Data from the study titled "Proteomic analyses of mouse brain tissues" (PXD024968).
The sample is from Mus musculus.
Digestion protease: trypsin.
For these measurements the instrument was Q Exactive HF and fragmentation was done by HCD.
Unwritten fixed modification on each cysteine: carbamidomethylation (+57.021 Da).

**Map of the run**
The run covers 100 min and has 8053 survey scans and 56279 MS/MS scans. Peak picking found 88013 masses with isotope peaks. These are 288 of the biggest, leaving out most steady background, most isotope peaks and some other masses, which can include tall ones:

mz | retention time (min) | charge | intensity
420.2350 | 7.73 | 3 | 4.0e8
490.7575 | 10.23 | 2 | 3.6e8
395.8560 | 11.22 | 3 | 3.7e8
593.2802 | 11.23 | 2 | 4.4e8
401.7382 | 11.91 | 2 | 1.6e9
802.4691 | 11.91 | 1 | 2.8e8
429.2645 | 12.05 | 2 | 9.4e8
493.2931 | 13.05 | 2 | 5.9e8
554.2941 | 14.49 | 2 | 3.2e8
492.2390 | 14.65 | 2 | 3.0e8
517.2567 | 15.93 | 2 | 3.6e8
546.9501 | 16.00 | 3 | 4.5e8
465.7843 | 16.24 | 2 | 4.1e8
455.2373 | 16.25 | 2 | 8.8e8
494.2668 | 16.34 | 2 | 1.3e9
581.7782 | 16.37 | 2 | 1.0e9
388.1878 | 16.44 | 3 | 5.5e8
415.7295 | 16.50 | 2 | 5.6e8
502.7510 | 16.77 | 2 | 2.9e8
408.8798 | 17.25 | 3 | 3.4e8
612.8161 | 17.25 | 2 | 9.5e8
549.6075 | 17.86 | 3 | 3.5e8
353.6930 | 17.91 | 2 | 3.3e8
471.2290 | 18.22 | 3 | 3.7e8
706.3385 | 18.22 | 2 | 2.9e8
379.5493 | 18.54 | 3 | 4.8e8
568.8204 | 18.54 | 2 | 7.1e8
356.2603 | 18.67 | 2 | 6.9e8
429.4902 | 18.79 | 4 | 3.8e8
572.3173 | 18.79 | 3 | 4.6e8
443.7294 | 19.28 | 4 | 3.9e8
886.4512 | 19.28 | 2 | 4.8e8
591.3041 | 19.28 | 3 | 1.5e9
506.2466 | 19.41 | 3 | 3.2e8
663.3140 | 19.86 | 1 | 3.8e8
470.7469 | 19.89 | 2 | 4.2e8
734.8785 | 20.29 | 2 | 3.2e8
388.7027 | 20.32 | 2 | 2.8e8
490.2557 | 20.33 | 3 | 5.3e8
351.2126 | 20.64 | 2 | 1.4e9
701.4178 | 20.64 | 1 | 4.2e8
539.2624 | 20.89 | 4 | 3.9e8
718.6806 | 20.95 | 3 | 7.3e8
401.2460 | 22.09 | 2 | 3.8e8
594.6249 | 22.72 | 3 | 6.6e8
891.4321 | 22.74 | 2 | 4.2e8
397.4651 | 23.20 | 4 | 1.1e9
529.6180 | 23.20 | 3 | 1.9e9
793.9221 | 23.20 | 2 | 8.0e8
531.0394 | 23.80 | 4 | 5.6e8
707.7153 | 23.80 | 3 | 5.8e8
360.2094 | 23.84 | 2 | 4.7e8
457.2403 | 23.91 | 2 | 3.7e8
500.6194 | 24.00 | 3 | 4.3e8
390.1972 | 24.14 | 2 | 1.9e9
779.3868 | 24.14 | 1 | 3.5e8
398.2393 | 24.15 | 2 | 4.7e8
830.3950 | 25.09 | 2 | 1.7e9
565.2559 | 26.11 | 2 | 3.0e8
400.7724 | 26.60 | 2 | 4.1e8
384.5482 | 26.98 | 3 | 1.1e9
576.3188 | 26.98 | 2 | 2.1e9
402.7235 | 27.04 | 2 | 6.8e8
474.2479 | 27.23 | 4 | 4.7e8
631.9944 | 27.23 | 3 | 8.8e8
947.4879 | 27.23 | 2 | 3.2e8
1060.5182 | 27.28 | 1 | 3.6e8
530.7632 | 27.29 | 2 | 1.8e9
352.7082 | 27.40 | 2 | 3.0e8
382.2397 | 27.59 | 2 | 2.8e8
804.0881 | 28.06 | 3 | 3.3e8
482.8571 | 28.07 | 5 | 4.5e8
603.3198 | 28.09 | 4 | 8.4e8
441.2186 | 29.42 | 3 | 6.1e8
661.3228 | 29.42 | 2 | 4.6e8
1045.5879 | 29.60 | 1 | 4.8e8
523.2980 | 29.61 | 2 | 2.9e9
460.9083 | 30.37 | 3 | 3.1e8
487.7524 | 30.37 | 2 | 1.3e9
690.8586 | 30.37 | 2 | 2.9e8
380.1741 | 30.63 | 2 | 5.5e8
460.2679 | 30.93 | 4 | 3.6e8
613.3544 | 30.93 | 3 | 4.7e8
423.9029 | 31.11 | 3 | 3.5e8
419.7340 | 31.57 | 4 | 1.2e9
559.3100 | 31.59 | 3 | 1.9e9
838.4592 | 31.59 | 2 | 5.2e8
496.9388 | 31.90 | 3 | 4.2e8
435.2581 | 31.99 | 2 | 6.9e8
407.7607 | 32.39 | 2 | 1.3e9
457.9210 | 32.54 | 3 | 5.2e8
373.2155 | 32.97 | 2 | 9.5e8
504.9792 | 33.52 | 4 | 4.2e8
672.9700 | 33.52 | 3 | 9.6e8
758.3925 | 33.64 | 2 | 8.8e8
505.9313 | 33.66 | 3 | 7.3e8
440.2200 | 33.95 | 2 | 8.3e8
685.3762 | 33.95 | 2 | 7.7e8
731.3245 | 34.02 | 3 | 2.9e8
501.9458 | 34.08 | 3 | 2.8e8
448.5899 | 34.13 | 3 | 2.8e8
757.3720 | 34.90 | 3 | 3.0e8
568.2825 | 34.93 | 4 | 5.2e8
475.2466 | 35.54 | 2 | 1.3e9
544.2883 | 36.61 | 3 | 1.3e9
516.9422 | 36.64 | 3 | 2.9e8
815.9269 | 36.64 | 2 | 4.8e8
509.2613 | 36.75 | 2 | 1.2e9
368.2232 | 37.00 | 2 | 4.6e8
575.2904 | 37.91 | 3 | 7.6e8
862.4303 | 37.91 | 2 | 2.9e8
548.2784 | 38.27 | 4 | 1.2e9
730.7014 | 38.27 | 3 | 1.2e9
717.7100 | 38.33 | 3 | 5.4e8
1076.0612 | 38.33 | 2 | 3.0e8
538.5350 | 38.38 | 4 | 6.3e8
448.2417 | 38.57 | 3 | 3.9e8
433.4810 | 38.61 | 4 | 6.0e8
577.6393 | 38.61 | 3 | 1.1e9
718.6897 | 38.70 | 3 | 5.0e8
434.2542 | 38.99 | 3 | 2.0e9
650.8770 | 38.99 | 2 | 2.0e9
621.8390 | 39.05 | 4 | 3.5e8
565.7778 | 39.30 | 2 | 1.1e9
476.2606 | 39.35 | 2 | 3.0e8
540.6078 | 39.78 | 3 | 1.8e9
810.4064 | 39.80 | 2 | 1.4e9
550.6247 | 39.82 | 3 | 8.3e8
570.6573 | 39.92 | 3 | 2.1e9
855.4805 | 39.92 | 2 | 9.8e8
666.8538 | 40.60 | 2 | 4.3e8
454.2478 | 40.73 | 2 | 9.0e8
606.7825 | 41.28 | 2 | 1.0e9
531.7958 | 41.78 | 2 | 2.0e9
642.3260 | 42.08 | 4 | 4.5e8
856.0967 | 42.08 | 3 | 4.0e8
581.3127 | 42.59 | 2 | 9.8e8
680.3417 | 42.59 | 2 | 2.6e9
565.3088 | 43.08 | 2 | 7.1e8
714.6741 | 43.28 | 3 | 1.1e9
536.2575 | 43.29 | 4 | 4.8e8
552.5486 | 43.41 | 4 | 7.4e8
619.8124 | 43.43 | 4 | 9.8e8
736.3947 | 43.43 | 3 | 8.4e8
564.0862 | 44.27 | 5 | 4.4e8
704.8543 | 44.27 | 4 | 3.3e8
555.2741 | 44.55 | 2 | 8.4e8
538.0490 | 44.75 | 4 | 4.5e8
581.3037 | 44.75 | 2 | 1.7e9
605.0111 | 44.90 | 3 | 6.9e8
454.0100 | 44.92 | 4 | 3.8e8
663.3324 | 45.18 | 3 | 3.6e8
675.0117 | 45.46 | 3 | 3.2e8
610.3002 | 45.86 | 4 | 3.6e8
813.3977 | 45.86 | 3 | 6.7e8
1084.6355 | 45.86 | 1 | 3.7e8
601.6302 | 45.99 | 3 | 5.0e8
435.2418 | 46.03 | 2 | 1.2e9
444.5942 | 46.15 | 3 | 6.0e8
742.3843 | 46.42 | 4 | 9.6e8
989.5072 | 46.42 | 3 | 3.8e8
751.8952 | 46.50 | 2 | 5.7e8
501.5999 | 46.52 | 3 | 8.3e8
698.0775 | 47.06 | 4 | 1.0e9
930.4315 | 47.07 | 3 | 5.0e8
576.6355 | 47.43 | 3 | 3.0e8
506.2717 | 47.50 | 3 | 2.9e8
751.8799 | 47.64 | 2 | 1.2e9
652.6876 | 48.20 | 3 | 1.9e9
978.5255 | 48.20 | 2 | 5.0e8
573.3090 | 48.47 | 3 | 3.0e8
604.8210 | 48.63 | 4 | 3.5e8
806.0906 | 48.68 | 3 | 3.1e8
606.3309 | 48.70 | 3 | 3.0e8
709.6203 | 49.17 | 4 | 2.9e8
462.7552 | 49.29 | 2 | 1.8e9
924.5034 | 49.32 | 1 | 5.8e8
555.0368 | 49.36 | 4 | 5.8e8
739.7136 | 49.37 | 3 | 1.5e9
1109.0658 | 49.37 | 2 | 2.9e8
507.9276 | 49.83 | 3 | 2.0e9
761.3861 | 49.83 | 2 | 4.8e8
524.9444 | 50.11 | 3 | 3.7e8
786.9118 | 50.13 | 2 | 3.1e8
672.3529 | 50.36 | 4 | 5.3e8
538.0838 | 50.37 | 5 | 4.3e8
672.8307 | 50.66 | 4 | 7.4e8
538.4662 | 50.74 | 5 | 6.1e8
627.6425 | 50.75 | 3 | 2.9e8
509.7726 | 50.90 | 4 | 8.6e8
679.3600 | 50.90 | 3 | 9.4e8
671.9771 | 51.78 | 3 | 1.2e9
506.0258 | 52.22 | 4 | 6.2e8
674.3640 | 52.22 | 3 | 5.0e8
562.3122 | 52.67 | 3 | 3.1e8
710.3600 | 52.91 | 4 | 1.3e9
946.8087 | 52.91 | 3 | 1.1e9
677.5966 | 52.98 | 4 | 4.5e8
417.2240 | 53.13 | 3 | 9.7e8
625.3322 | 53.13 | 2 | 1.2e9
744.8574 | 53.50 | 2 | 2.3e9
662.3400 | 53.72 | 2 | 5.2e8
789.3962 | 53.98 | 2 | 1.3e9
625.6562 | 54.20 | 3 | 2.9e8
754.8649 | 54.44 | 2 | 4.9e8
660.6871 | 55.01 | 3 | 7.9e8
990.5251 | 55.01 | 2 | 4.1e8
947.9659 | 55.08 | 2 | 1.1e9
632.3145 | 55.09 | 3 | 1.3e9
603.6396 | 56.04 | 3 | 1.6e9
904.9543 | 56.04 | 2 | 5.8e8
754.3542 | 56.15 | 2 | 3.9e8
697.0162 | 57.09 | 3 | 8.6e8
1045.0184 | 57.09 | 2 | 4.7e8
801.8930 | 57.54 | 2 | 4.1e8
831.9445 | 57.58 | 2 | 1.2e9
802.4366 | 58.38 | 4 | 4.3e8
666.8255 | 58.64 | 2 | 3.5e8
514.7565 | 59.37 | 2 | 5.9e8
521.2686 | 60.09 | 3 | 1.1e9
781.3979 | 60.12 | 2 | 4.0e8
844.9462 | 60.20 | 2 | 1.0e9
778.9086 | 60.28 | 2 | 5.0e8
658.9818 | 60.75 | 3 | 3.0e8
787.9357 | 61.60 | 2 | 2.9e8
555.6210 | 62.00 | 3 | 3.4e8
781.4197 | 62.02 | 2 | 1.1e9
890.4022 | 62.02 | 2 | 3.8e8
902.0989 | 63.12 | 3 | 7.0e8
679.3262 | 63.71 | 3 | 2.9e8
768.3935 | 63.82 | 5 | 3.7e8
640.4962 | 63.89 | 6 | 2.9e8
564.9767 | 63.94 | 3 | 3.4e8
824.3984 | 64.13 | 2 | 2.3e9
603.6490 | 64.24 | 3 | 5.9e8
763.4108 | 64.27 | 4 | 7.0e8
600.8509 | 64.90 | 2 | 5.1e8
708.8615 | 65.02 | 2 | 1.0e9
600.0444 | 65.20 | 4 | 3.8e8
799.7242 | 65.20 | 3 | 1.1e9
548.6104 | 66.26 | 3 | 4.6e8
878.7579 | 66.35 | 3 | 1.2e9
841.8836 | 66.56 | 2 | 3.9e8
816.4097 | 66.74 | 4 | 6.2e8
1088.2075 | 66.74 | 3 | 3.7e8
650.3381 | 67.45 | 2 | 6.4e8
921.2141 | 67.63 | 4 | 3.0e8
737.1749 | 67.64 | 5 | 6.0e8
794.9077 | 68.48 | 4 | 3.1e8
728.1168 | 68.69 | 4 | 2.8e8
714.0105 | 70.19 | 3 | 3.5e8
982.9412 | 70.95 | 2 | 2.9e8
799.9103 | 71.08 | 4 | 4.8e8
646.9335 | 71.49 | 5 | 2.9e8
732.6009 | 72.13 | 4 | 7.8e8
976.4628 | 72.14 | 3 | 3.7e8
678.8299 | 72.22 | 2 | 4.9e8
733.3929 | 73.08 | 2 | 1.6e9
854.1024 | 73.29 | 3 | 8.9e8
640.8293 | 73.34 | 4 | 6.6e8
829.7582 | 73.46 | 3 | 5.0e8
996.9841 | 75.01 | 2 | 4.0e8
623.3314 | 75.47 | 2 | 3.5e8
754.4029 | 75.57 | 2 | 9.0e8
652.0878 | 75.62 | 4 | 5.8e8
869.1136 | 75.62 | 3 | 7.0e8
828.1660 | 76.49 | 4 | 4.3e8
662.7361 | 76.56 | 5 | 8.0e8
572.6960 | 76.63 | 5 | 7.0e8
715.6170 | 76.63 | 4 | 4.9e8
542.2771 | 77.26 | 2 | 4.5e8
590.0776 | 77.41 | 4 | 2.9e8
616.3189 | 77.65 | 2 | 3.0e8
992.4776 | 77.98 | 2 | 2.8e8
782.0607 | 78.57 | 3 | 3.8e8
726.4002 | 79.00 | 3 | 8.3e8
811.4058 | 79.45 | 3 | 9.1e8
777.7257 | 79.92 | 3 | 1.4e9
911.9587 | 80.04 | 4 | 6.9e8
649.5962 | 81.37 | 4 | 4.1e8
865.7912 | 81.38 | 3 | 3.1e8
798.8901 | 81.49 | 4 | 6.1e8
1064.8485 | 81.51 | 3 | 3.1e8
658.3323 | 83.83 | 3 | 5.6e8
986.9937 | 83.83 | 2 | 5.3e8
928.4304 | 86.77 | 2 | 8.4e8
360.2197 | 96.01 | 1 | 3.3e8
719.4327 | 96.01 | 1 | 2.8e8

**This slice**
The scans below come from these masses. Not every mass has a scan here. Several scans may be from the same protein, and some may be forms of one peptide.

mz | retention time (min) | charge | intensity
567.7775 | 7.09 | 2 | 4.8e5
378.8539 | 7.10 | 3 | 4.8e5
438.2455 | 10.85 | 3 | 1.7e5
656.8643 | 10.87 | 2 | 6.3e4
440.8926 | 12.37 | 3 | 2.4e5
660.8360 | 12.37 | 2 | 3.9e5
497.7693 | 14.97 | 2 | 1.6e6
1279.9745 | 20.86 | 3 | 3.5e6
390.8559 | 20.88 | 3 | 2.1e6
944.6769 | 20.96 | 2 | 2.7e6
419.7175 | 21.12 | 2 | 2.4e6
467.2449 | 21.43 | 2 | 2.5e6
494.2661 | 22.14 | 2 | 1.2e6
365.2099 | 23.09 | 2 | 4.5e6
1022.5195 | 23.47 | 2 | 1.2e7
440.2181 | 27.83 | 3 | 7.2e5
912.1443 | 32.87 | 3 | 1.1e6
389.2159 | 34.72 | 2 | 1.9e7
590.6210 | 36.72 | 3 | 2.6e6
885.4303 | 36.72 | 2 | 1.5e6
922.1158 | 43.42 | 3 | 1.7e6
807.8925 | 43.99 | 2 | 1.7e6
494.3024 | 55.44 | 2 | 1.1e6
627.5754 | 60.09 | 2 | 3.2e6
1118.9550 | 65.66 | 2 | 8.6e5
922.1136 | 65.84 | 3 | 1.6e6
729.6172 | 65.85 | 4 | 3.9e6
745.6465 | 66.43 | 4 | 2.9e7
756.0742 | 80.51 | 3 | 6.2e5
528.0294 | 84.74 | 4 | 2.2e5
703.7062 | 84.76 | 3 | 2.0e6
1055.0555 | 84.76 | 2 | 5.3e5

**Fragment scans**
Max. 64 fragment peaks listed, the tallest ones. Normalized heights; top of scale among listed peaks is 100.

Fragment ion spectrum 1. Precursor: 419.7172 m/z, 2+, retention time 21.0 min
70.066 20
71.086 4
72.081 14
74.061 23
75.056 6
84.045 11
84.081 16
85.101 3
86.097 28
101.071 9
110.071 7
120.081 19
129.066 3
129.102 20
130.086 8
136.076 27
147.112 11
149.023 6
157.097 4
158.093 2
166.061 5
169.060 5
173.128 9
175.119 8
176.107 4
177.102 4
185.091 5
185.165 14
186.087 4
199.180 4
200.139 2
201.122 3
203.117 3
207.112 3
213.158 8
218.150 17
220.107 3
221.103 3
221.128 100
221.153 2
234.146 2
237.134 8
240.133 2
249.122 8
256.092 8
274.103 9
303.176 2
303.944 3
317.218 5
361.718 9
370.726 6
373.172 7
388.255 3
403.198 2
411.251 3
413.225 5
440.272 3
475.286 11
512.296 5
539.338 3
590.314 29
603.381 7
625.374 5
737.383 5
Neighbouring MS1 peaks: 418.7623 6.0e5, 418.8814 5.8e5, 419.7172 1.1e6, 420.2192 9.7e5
Interpreted peaks: 72.081 = immonium V; 74.061 = a1; 84.081 = immonium K-NH3; 120.081 = immonium F; 129.102 = y1-H2O; 130.086 = y1-NH3; 147.112 = y1; 200.139 = y2-H2O; 201.122 = y2-NH3; 218.150 = y2; 221.128 = a2; 249.122 = b2; 256.092 = int(DSA-H2O); 274.103 = int(DSA); 317.218 = y3; 373.172 = int(DSAV); 388.255 = y4; 475.286 = y5; 590.314 = y6; 737.383 = y7
Potential peptides:
1) TFDSAVAK - very strong

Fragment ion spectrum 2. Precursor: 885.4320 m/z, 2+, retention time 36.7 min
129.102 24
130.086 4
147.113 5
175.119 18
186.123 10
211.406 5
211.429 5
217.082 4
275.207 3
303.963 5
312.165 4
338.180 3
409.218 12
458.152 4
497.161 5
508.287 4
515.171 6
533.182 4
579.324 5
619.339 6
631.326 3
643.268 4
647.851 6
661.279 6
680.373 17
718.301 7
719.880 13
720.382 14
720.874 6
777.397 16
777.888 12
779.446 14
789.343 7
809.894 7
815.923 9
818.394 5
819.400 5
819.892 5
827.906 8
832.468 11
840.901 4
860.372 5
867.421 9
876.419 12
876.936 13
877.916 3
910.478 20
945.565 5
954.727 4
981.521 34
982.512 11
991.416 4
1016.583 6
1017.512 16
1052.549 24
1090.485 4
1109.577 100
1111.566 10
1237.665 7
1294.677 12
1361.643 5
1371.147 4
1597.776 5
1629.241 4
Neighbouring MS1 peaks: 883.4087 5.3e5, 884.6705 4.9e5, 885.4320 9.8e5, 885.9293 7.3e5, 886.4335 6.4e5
Interpreted peaks: 175.119 = y1; 186.123 = int(GK); 217.082 = b2; 338.180 = y2; 409.218 = y3; 458.152 = b5-H2O; 508.287 = y4; 515.171 = b6-H2O; 533.182 = b6; 579.324 = y5; 619.339 = y12(2+); 643.268 = b7-H2O; 647.851 = y13(2+); 661.279 = b7; 680.373 = y6; 718.301 = b8; 719.880 = y15(2+); 720.382 = y15(2+) isotope; 777.397 = y16(2+); 779.446 = y7; 789.343 = b9; 860.372 = b10; 876.419 = prec-H2O(2+); 910.478 = y8; 981.521 = y9; 991.416 = b11; 1052.549 = y10; 1090.485 = b12; 1109.577 = y11; 1237.665 = y12; 1294.677 = y13; 1361.643 = b15
Potential peptides:
1) SEDGSGKGAAMVTAVAYR - very strong

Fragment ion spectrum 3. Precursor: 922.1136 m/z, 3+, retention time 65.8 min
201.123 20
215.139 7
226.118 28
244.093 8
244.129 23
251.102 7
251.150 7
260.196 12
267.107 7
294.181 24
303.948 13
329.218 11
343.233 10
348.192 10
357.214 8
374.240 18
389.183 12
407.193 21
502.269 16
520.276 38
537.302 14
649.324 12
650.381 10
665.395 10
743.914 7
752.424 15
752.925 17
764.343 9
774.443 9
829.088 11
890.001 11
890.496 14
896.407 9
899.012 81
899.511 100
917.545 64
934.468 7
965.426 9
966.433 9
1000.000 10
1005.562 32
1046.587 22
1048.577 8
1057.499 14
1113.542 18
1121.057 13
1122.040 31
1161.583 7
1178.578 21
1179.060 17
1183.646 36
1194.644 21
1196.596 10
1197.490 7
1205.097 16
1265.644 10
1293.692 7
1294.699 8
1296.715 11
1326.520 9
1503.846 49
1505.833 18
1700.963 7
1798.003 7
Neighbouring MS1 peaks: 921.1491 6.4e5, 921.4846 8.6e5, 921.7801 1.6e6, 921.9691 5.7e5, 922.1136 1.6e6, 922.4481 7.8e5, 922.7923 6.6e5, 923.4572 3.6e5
Interpreted peaks: 251.102 = a2; 260.196 = y2; 357.214 = y3-NH3; 374.240 = y3; 389.183 = b3-H2O; 407.193 = b3; 502.269 = b4-H2O; 520.276 = b4; 537.302 = y4; 649.324 = b5; 650.381 = y5; 764.343 = b6; 966.433 = b8
Potential peptides:
1) YDKIEDMAMM(+15.99)THLHEPGVLYNLK - weak
2) YDKIEDMAM(+15.99)MTHLHEPGVLYNLK - very weak
3) YDKIEDM(+15.99)AMMTHLHEPGVLYNLK - very weak
Same sequence; the site is what is uncertain.

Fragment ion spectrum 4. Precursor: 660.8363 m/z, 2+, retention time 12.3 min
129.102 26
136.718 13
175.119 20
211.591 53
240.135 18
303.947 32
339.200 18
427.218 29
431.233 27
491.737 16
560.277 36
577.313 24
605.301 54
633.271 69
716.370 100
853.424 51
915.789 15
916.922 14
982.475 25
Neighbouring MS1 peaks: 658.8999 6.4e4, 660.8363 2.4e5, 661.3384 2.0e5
Interpreted peaks: 175.119 = y1; 240.135 = b2; 339.200 = b3; 427.218 = y8(2+); 431.233 = y4; 491.737 = y9(2+); 560.277 = y5; 605.301 = b5; 716.370 = y7; 853.424 = y8; 982.475 = y9
Potential peptides:
1) (-17.03)-QKVEHGVEGAQR - very strong

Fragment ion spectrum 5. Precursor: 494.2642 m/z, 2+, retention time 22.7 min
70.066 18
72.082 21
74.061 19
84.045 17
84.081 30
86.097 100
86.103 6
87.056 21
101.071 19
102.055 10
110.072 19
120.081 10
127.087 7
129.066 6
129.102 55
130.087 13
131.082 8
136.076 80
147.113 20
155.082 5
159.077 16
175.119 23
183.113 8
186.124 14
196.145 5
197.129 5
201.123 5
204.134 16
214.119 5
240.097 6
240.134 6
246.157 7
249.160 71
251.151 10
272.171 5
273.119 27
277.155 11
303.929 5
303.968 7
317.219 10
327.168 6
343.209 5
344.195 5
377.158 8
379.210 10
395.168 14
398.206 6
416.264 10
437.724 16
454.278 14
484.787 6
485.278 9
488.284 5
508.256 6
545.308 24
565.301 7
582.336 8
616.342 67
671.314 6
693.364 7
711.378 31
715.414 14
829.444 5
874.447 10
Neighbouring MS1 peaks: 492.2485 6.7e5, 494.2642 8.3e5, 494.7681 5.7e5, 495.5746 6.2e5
Interpreted peaks: -
Potential peptides: none found

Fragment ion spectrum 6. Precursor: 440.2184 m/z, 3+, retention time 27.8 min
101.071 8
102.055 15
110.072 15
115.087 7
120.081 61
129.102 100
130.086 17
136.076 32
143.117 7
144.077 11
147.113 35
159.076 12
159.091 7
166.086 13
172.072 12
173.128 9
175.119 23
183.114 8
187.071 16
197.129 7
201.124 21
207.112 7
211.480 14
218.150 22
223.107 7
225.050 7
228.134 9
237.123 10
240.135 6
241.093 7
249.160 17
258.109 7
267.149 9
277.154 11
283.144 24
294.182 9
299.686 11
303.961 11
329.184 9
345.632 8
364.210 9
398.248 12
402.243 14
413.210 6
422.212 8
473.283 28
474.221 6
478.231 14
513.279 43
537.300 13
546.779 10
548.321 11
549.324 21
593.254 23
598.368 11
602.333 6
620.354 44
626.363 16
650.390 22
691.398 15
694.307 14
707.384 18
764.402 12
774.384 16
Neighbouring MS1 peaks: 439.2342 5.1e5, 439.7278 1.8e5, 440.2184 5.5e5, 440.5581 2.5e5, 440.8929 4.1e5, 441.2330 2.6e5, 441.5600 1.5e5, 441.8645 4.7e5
Interpreted peaks: -
Potential peptides: unknown

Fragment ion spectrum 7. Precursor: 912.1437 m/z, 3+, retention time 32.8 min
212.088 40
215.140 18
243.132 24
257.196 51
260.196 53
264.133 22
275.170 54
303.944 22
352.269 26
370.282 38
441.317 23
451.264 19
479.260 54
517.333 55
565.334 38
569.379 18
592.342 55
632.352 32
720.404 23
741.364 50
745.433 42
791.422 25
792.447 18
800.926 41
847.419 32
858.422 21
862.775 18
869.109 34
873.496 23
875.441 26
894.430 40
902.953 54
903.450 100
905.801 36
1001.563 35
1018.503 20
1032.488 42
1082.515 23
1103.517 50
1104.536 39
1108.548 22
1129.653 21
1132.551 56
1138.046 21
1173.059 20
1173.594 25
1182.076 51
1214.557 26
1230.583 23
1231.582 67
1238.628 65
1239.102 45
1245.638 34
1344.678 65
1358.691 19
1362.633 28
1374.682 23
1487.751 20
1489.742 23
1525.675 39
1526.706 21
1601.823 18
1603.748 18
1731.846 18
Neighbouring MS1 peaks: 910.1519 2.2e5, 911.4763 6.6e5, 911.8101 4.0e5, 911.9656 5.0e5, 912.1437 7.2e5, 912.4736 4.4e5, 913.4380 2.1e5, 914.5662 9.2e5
Interpreted peaks: -
Potential peptides: no reliable match
Several fragments fit a peptide of similar m/z: EIVHIQAGQCGNQIGAK (2+), giving 243.132 = b2; 275.170 = y3; 479.260 = b4; 592.342 = b5; 720.404 = b6; 1032.488 = y10; 1231.582 = y12

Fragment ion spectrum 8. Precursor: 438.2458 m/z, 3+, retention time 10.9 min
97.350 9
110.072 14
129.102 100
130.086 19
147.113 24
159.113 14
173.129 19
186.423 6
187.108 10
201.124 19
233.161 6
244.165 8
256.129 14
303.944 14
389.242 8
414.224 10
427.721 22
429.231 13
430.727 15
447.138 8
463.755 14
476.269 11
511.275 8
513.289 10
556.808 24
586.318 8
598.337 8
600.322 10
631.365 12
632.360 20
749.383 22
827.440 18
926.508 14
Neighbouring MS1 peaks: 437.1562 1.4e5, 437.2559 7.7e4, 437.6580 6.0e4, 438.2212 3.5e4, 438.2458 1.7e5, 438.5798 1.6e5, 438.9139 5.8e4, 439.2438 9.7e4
Interpreted peaks: 110.072 = immonium H; 129.102 = y1-H2O; 130.086 = y1-NH3; 147.113 = y1; 173.129 = a2; 201.124 = b2; 414.224 = y7(2+); 463.755 = y8(2+); 513.289 = y9(2+); 556.808 = y10(2+); 598.337 = y5; 600.322 = y11(2+); 827.440 = y7; 926.508 = y8
Potential peptides:
1) LSSVVTQHDAKK - very strong

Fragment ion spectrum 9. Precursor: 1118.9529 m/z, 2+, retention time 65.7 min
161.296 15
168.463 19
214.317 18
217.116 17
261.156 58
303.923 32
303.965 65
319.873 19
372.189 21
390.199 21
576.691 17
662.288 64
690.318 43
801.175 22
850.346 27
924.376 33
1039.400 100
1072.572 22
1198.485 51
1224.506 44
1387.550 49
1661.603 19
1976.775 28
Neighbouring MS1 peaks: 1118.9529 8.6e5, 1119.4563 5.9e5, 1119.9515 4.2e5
Interpreted peaks: 261.156 = y3; 372.189 = y4-H2O; 390.199 = y4; 662.288 = b6; 690.318 = y7; 850.346 = y8; 924.376 = b8; 1039.400 = b9; 1198.485 = y12; 1224.506 = b12; 1387.550 = b13; 1661.603 = b16; 1976.775 = b18
Potential peptides:
1) (+42.01)-SGGRFDFDDGGAYCGGWEGGK - strong

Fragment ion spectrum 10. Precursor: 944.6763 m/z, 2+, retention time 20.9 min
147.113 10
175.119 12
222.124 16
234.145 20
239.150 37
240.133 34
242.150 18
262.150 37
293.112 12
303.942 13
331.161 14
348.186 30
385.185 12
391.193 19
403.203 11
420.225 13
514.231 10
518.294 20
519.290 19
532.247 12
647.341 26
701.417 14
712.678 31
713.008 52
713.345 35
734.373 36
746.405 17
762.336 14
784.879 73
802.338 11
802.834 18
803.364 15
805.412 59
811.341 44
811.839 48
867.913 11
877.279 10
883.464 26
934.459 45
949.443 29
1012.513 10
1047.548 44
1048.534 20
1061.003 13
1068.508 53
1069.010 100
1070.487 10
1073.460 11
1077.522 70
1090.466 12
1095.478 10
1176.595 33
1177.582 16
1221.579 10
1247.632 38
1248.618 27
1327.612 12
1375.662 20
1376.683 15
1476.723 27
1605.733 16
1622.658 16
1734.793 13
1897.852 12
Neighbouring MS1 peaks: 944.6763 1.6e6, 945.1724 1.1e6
Interpreted peaks: -
Potential peptides: none found

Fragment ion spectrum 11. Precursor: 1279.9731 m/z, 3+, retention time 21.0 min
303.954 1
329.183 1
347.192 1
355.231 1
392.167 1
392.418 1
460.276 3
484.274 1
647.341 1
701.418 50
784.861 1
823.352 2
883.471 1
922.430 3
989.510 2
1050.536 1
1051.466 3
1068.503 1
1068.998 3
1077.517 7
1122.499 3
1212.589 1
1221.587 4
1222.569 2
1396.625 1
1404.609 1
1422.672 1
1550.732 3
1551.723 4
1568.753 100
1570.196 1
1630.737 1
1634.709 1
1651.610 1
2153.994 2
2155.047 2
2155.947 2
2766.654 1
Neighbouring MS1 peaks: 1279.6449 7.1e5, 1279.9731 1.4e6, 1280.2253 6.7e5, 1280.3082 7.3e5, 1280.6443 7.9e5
Interpreted peaks: -
Potential peptides: unidentified

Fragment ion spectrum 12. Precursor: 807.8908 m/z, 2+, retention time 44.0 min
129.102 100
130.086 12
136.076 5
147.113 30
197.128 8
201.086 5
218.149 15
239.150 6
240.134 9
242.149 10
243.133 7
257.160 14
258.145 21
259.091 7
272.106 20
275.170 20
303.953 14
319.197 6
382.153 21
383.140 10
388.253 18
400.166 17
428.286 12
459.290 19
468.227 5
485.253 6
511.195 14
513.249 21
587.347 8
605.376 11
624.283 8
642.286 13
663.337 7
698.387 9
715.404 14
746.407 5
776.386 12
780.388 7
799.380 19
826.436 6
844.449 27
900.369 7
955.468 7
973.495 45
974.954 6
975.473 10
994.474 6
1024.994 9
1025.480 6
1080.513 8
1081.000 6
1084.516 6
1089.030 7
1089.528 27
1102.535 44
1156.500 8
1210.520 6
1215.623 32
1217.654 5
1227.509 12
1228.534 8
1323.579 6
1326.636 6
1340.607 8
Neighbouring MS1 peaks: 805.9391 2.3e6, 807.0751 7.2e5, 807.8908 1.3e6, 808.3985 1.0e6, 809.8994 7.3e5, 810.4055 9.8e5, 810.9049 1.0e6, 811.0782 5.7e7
Interpreted peaks: 129.102 = y1-H2O; 130.086 = y1-NH3; 147.113 = y1; 240.134 = int(KQ(-17.03)); 242.149 = int(LQ); 243.133 = int(LE); 257.160 = y2-H2O; 258.145 = y2-NH3; 259.091 = int(EE); 272.106 = b2-NH3; 275.170 = y2; 382.153 = b3-H2O; 383.140 = b3-NH3; 388.253 = y3; 400.166 = b3; 459.290 = y4; 485.253 = a4; 513.249 = b4; 587.347 = y5; 624.283 = b5-H2O; 642.286 = b5; 698.387 = y6-NH3; 715.404 = y6; 799.380 = prec-NH3(2+); 826.436 = y7-H2O; 844.449 = y7; 900.369 = b7; 955.468 = y8-H2O; 973.495 = y8; 1084.516 = y9-H2O; 1102.535 = y9; 1156.500 = b9; 1210.520 = b10-NH3; 1215.623 = y10; 1227.509 = b10; 1323.579 = b11-NH3; 1326.636 = y11; 1340.607 = b11
Potential peptides:
1) CKQ(-17.03)LEEEQQALQK - moderate

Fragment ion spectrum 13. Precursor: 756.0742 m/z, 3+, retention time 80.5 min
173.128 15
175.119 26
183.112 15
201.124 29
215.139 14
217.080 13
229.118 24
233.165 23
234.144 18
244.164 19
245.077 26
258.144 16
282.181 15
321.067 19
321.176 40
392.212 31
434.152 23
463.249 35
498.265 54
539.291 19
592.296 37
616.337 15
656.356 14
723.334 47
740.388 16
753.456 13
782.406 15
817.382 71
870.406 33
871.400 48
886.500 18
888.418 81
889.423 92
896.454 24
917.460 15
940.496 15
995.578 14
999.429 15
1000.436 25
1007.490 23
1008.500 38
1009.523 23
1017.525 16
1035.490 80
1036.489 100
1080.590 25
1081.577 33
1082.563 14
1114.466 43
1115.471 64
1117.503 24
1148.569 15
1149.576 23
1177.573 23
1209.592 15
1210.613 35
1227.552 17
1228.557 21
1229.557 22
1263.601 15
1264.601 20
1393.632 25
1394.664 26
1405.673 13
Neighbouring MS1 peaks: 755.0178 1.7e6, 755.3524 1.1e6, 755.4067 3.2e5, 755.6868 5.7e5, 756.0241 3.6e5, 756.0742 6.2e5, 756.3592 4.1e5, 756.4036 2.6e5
Interpreted peaks: 175.119 = y1; 498.265 = y4; 740.388 = y6; 753.456 = b6; 940.496 = y8; 995.578 = b8
Potential peptides:
1) RLLQEILENSESLLEPPER with an M+1 precursor - weak

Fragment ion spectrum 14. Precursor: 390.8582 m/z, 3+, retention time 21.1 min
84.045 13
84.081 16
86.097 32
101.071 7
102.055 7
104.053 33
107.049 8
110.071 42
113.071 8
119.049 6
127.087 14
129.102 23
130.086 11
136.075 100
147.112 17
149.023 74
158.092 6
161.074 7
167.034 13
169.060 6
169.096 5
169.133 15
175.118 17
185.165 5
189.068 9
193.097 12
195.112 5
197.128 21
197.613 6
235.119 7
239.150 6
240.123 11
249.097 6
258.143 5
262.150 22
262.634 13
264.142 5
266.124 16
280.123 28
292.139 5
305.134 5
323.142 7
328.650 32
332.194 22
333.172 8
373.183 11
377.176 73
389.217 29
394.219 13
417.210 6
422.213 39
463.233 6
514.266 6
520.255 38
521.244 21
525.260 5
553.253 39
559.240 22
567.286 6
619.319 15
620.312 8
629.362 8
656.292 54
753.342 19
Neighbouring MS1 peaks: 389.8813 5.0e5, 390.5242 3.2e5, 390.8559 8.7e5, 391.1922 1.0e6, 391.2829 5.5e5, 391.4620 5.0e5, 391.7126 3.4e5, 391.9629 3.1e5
Interpreted peaks: 110.071 = immonium H; 158.092 = y1-NH3; 175.118 = y1; 258.143 = b4(2+); 280.123 = y4(2+); 328.650 = y5(2+); 377.176 = y6(2+); 559.240 = y4; 656.292 = y5; 753.342 = y6
Potential peptides:
1) NRFPPCSHR - strong

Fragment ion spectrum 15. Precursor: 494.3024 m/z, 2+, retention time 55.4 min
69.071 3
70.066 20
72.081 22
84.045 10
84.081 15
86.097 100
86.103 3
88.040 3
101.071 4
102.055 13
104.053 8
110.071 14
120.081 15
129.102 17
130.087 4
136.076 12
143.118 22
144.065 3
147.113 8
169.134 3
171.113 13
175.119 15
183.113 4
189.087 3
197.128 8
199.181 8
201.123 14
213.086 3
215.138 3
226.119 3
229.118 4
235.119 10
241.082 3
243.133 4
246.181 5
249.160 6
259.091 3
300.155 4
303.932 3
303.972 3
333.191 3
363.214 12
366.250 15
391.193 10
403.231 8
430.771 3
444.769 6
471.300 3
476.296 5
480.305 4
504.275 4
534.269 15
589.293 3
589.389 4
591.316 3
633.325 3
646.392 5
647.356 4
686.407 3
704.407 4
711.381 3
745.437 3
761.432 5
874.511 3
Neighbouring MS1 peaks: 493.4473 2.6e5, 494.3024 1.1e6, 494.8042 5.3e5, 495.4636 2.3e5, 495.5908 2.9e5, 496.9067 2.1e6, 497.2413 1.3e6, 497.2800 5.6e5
Interpreted peaks: 72.081 = immonium V; 84.081 = immonium K-NH3; 86.097 = immonium L/I; 110.071 = immonium H; 129.102 = y1-H2O; 130.087 = y1-NH3; 147.113 = y1; 199.181 = a2; 534.269 = y4; 633.325 = y5; 761.432 = y6; 874.511 = y7
Potential peptides:
1) LIKVHLDK, carrying a sodium ion in place of a proton (+21.982 Da) at an undetermined site - moderate

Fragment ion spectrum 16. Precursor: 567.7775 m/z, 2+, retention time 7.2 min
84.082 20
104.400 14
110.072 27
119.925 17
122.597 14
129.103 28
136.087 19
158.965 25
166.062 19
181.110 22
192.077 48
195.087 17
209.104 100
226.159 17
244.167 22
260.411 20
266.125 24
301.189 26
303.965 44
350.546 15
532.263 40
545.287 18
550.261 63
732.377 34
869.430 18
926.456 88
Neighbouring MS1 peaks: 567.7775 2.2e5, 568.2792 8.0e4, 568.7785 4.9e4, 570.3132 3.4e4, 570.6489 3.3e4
Interpreted peaks: 84.082 = immonium K-NH3; 110.072 = immonium H; 129.103 = y1-H2O; 181.110 = a2; 195.087 = int(HG); 209.104 = b2; 244.167 = y2; 266.125 = b3; 301.189 = y3; 532.263 = y10(2+); 732.377 = y7; 869.430 = y8; 926.456 = y9
Potential peptides:
1) AHGHGICTGPK - weak
2) AHGHGLCTGPK - weak
The I/L forms fit the peaks equally well.

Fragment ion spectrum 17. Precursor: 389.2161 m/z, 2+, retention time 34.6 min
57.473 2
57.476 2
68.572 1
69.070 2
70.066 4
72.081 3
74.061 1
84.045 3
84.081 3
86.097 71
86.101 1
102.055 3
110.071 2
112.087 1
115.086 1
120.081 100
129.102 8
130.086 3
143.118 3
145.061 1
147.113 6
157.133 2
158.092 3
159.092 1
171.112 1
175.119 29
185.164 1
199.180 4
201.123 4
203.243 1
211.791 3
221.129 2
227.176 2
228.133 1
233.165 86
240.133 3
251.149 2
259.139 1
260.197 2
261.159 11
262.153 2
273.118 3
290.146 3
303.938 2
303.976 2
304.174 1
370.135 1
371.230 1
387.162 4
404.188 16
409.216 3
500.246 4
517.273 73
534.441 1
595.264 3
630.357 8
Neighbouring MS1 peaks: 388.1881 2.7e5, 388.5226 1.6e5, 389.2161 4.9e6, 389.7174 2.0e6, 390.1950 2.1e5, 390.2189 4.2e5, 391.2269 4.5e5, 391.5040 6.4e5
Interpreted peaks: 84.081 = immonium K-NH3; 86.097 = immonium L/I; 120.081 = immonium F; 129.102 = y1-H2O; 130.086 = y1-NH3; 147.113 = y1; 228.133 = int(NI); 261.159 = y2; 262.153 = a3; 290.146 = b3; 387.162 = b4-NH3; 404.188 = b4; 500.246 = b5-NH3; 517.273 = b5; 630.357 = y6
Potential peptides:
1) FAANINK - weak

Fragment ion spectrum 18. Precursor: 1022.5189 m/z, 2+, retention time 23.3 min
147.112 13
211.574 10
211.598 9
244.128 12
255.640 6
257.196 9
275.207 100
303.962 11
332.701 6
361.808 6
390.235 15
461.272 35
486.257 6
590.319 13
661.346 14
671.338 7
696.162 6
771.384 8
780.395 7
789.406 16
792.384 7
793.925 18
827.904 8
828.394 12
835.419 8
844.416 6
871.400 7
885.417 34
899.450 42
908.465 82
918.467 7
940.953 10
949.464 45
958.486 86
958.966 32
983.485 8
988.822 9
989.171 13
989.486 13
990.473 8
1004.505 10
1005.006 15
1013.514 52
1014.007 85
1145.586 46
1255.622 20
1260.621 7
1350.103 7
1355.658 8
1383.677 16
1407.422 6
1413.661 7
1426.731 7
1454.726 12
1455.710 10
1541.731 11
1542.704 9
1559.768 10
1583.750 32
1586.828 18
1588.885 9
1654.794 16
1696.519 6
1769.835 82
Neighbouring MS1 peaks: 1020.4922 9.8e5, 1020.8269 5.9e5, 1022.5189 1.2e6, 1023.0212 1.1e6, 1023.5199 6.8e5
Interpreted peaks: -
Potential peptides: unknown

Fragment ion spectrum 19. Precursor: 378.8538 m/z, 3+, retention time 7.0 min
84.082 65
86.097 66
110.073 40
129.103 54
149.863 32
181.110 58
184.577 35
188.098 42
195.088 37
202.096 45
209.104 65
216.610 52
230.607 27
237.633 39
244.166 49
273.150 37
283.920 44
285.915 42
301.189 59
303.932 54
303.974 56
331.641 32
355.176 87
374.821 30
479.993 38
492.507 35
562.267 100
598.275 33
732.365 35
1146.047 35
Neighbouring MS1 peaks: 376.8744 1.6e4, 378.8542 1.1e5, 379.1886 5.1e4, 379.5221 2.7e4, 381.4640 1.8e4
Interpreted peaks: 84.082 = immonium K-NH3; 86.097 = immonium L/I; 110.073 = immonium H; 129.103 = y1-H2O; 181.110 = a2; 202.096 = b4(2+); 209.104 = b2; 230.607 = b5(2+); 244.166 = y2; 301.189 = y3; 355.176 = y10(3+); 562.267 = y5; 732.365 = y7
Potential peptides:
1) AHGHGICTGPK - weak
2) AHGHGLCTGPK - weak
The I/L forms fit the peaks equally well.

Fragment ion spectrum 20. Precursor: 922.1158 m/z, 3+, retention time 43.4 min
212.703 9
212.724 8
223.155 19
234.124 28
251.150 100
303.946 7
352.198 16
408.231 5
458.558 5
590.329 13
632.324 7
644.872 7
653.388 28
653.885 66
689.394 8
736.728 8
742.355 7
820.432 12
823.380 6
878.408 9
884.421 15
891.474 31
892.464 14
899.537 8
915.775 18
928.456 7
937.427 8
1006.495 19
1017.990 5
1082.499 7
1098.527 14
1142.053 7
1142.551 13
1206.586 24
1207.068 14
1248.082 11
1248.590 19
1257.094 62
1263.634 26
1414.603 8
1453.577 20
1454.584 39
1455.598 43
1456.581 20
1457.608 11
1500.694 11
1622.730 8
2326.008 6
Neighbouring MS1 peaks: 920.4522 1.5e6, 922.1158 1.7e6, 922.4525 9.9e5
Interpreted peaks: -
Potential peptides: unknown

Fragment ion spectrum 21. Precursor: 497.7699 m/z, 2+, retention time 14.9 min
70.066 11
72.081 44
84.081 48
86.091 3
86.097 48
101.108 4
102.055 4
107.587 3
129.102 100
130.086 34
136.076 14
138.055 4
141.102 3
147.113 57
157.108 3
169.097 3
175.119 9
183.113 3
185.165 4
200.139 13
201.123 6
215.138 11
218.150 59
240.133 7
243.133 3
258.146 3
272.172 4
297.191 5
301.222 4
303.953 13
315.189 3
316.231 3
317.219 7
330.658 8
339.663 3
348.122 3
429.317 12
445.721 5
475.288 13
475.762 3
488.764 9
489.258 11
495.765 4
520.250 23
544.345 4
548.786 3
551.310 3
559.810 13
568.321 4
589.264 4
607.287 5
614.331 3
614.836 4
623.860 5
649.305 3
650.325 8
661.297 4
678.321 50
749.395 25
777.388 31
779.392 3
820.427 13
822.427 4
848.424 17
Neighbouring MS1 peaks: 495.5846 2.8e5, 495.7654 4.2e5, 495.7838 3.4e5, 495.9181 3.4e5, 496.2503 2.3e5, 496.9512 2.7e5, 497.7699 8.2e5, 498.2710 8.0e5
Compared with scan 1, this peptide measures about 156.11 Da heavier. Recurring here: scan 1's y1, y2, y3 and y5.
Interpreted peaks: 72.081 = immonium V; 84.081 = immonium K-NH3; 101.108 = immonium K; 129.102 = y1-H2O; 130.086 = y1-NH3; 147.113 = y1; 200.139 = y2-H2O; 201.123 = y2-NH3; 218.150 = y2; 240.133 = int(SAV-H2O); 258.146 = int(SAV); 317.219 = y3; 330.658 = b6-H2O(2+); 339.663 = b6(2+); 475.288 = y5; 488.764 = prec-H2O(2+); 489.258 = prec-NH3(2+); 520.250 = b4; 607.287 = b5; 650.325 = a6; 661.297 = b6-NH3; 678.321 = b6; 749.395 = a7; 777.388 = b7; 820.427 = y8-H2O; 848.424 = b8
Potential peptides:
1) RTFDSAVAK - very strong

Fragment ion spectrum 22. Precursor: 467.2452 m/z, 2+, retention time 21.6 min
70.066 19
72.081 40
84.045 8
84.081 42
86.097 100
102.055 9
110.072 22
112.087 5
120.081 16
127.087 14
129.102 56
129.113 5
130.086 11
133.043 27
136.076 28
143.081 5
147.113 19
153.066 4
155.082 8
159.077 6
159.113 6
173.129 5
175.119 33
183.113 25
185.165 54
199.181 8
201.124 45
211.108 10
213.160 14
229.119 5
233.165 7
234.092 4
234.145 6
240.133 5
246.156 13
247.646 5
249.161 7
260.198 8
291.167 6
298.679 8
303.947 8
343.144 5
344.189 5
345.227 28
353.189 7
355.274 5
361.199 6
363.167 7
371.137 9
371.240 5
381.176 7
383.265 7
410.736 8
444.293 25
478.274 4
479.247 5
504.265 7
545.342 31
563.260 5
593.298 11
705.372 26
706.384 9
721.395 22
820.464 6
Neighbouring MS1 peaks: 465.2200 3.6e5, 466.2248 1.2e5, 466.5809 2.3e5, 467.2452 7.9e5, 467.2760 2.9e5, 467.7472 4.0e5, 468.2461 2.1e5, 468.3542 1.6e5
Interpreted peaks: 72.081 = immonium V; 84.045 = immonium E-H2O; 102.055 = a1; 112.087 = immonium R-NH3; 129.113 = immonium R; 133.043 = immonium C(cam); 175.119 = y1; 201.124 = a2; 211.108 = b2-H2O; 229.119 = b2; 246.156 = y2; 344.189 = y6-H2O(2+); 345.227 = y3; 353.189 = y6(2+); 371.137 = b3-H2O; 444.293 = y4; 545.342 = y5; 705.372 = y6
Potential peptides:
1) EVCTVVAR - very strong

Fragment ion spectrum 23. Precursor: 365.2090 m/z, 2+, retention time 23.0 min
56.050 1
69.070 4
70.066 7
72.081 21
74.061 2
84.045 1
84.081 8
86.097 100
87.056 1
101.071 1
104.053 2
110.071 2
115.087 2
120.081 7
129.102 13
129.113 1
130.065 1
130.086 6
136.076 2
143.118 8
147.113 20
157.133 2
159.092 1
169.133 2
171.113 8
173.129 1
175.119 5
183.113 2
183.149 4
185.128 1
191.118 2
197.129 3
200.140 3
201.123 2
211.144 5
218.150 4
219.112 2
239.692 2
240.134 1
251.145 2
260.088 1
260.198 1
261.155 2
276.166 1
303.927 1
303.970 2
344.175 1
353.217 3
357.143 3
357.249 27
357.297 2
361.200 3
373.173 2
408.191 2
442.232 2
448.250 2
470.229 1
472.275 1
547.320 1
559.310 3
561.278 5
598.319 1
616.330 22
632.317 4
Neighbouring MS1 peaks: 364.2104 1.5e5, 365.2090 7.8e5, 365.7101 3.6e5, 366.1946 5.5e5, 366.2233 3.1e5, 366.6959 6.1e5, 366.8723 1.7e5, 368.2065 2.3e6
Interpreted peaks: 70.066 = immonium P; 84.081 = immonium K-NH3; 86.097 = immonium L/I; 129.102 = y1-H2O; 130.086 = y1-NH3; 143.118 = a2; 147.113 = y1; 171.113 = b2; 183.149 = int(PL-CO); 211.144 = int(PL); 240.134 = b3-H2O; 260.088 = int(GSD); 260.198 = y2; 357.143 = int(GSDP); 357.249 = y3; 373.173 = b4; 442.232 = a5; 470.229 = b5; 472.275 = y4; 559.310 = y5; 598.319 = y6-H2O; 616.330 = y6
Potential peptides:
1) IGSDPLK - very strong

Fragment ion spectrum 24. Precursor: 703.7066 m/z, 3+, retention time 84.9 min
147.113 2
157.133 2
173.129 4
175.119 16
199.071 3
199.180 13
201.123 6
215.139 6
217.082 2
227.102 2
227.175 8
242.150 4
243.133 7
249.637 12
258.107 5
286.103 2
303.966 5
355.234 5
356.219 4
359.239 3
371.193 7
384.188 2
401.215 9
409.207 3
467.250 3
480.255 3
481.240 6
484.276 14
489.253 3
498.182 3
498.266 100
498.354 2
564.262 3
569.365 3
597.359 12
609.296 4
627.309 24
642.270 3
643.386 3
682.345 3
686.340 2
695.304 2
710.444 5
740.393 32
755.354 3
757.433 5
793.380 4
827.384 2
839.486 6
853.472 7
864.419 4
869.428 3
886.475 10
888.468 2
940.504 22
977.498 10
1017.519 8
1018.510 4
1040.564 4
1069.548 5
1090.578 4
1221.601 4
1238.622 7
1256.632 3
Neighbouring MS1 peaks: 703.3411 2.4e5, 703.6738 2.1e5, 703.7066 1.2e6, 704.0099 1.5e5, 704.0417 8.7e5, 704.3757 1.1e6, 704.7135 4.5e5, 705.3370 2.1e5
Interpreted peaks: 173.129 = int(SL-CO); 175.119 = y1; 199.071 = int(SE-H2O); 199.180 = a2; 201.123 = int(SL); 215.139 = int(EI-CO); 217.082 = int(SE); 227.102 = int(EP); 227.175 = b2; 242.150 = int(LQ); 243.133 = int(EI); 249.637 = y4(2+); 258.107 = int(QE); 355.234 = b3; 356.219 = int(EIL); 371.193 = int(LQE); 384.188 = y3-NH3; 401.215 = y3; 467.250 = b4-NH3; 480.255 = y4-H2O; 481.240 = y4-NH3; 484.276 = b4; 498.266 = y4; 569.365 = a5; 597.359 = b5; 609.296 = y5-H2O; 627.309 = y5; 710.444 = b6; 740.393 = y6; 839.486 = b7; 853.472 = y7; 869.428 = y15-NH3(2+); 940.504 = y8; 1040.564 = b9; 1069.548 = y9; 1238.622 = b11-H2O; 1256.632 = b11
Potential peptides:
1) LLQEILENSESLLEPPER - very strong

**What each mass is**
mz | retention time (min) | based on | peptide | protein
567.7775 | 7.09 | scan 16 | AHGHGICTGPK (I or L uncertain) | Jph2 (or a close relative)
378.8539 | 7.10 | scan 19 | AHGHGICTGPK (I or L uncertain) | Jph2 (or a close relative)
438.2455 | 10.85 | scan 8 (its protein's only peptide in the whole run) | LSSVVTQHDAKK | Yars1 (rests on one peptide)
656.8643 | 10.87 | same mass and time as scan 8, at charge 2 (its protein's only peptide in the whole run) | LSSVVTQHDAKK | Yars1 (rests on one peptide)
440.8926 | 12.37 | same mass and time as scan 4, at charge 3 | (-17.03)-QKVEHGVEGAQR | Jph2
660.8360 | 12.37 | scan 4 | (-17.03)-QKVEHGVEGAQR | Jph2
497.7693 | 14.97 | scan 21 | RTFDSAVAK | Immt
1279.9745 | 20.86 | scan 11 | unknown | -
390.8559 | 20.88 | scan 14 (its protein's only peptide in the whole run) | NRFPPCSHR | Rd3l (rests on one peptide)
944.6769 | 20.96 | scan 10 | unknown | -
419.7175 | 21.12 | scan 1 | TFDSAVAK | Immt
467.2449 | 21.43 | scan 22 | EVCTVVAR | Hk2
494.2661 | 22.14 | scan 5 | unknown | -
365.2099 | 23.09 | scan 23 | IGSDPLK | Trdn
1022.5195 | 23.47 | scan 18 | unknown | -
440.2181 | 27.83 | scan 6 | unknown | -
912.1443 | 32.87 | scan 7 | unknown | -
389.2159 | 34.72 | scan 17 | FAANINK (uncertain) | Dars1, if the peptide is right
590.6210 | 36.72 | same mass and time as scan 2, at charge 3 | SEDGSGKGAAMVTAVAYR | Hk2
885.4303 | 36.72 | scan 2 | SEDGSGKGAAMVTAVAYR | Hk2
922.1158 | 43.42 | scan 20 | unknown | -
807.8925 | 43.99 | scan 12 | CKQ(-17.03)LEEEQQALQK (uncertain) | Tpm2, if the peptide is right
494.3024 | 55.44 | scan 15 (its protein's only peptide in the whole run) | LIKVHLDK, carrying a sodium ion in place of a proton (+21.982 Da) at an undetermined site (uncertain) | Rps7, if the peptide is right (rests on one peptide)
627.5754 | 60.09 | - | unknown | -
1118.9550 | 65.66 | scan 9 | (+42.01)-SGGRFDFDDGGAYCGGWEGGK | Jph2
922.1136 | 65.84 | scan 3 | YDKIEDMAMM(+15.99)THLHEPGVLYNLK (site uncertain) | Myh8
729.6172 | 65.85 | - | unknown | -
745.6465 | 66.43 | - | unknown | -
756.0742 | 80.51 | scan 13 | RLLQEILENSESLLEPPER with an M+1 precursor (uncertain) | Jph2, if the peptide is right
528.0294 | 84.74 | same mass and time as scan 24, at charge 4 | LLQEILENSESLLEPPER | Jph2
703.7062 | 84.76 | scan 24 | LLQEILENSESLLEPPER | Jph2
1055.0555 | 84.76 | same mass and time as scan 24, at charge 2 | LLQEILENSESLLEPPER | Jph2

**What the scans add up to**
- Scans 1 and 21: 2 peptides of MICOS complex subunit Mic60 (Immt, Q8CAQ8). These scans cover residues 442-450 of its 757 residues.
- Scans 2 and 22: 2 peptides of Hexokinase-2 (Hk2, O08528). These scans cover residues 445-462 and 821-828 of its 917 residues.
- Scans 4, 9, 16, 19 and 24: 4 peptides of Junctophilin-2 (Jph2, Q9ET78). These scans cover residues 2-33, 358-369 and 432-449 of its 696 residues. 1 of the peptides could also come from a close relative. Scan 13 may belong here too.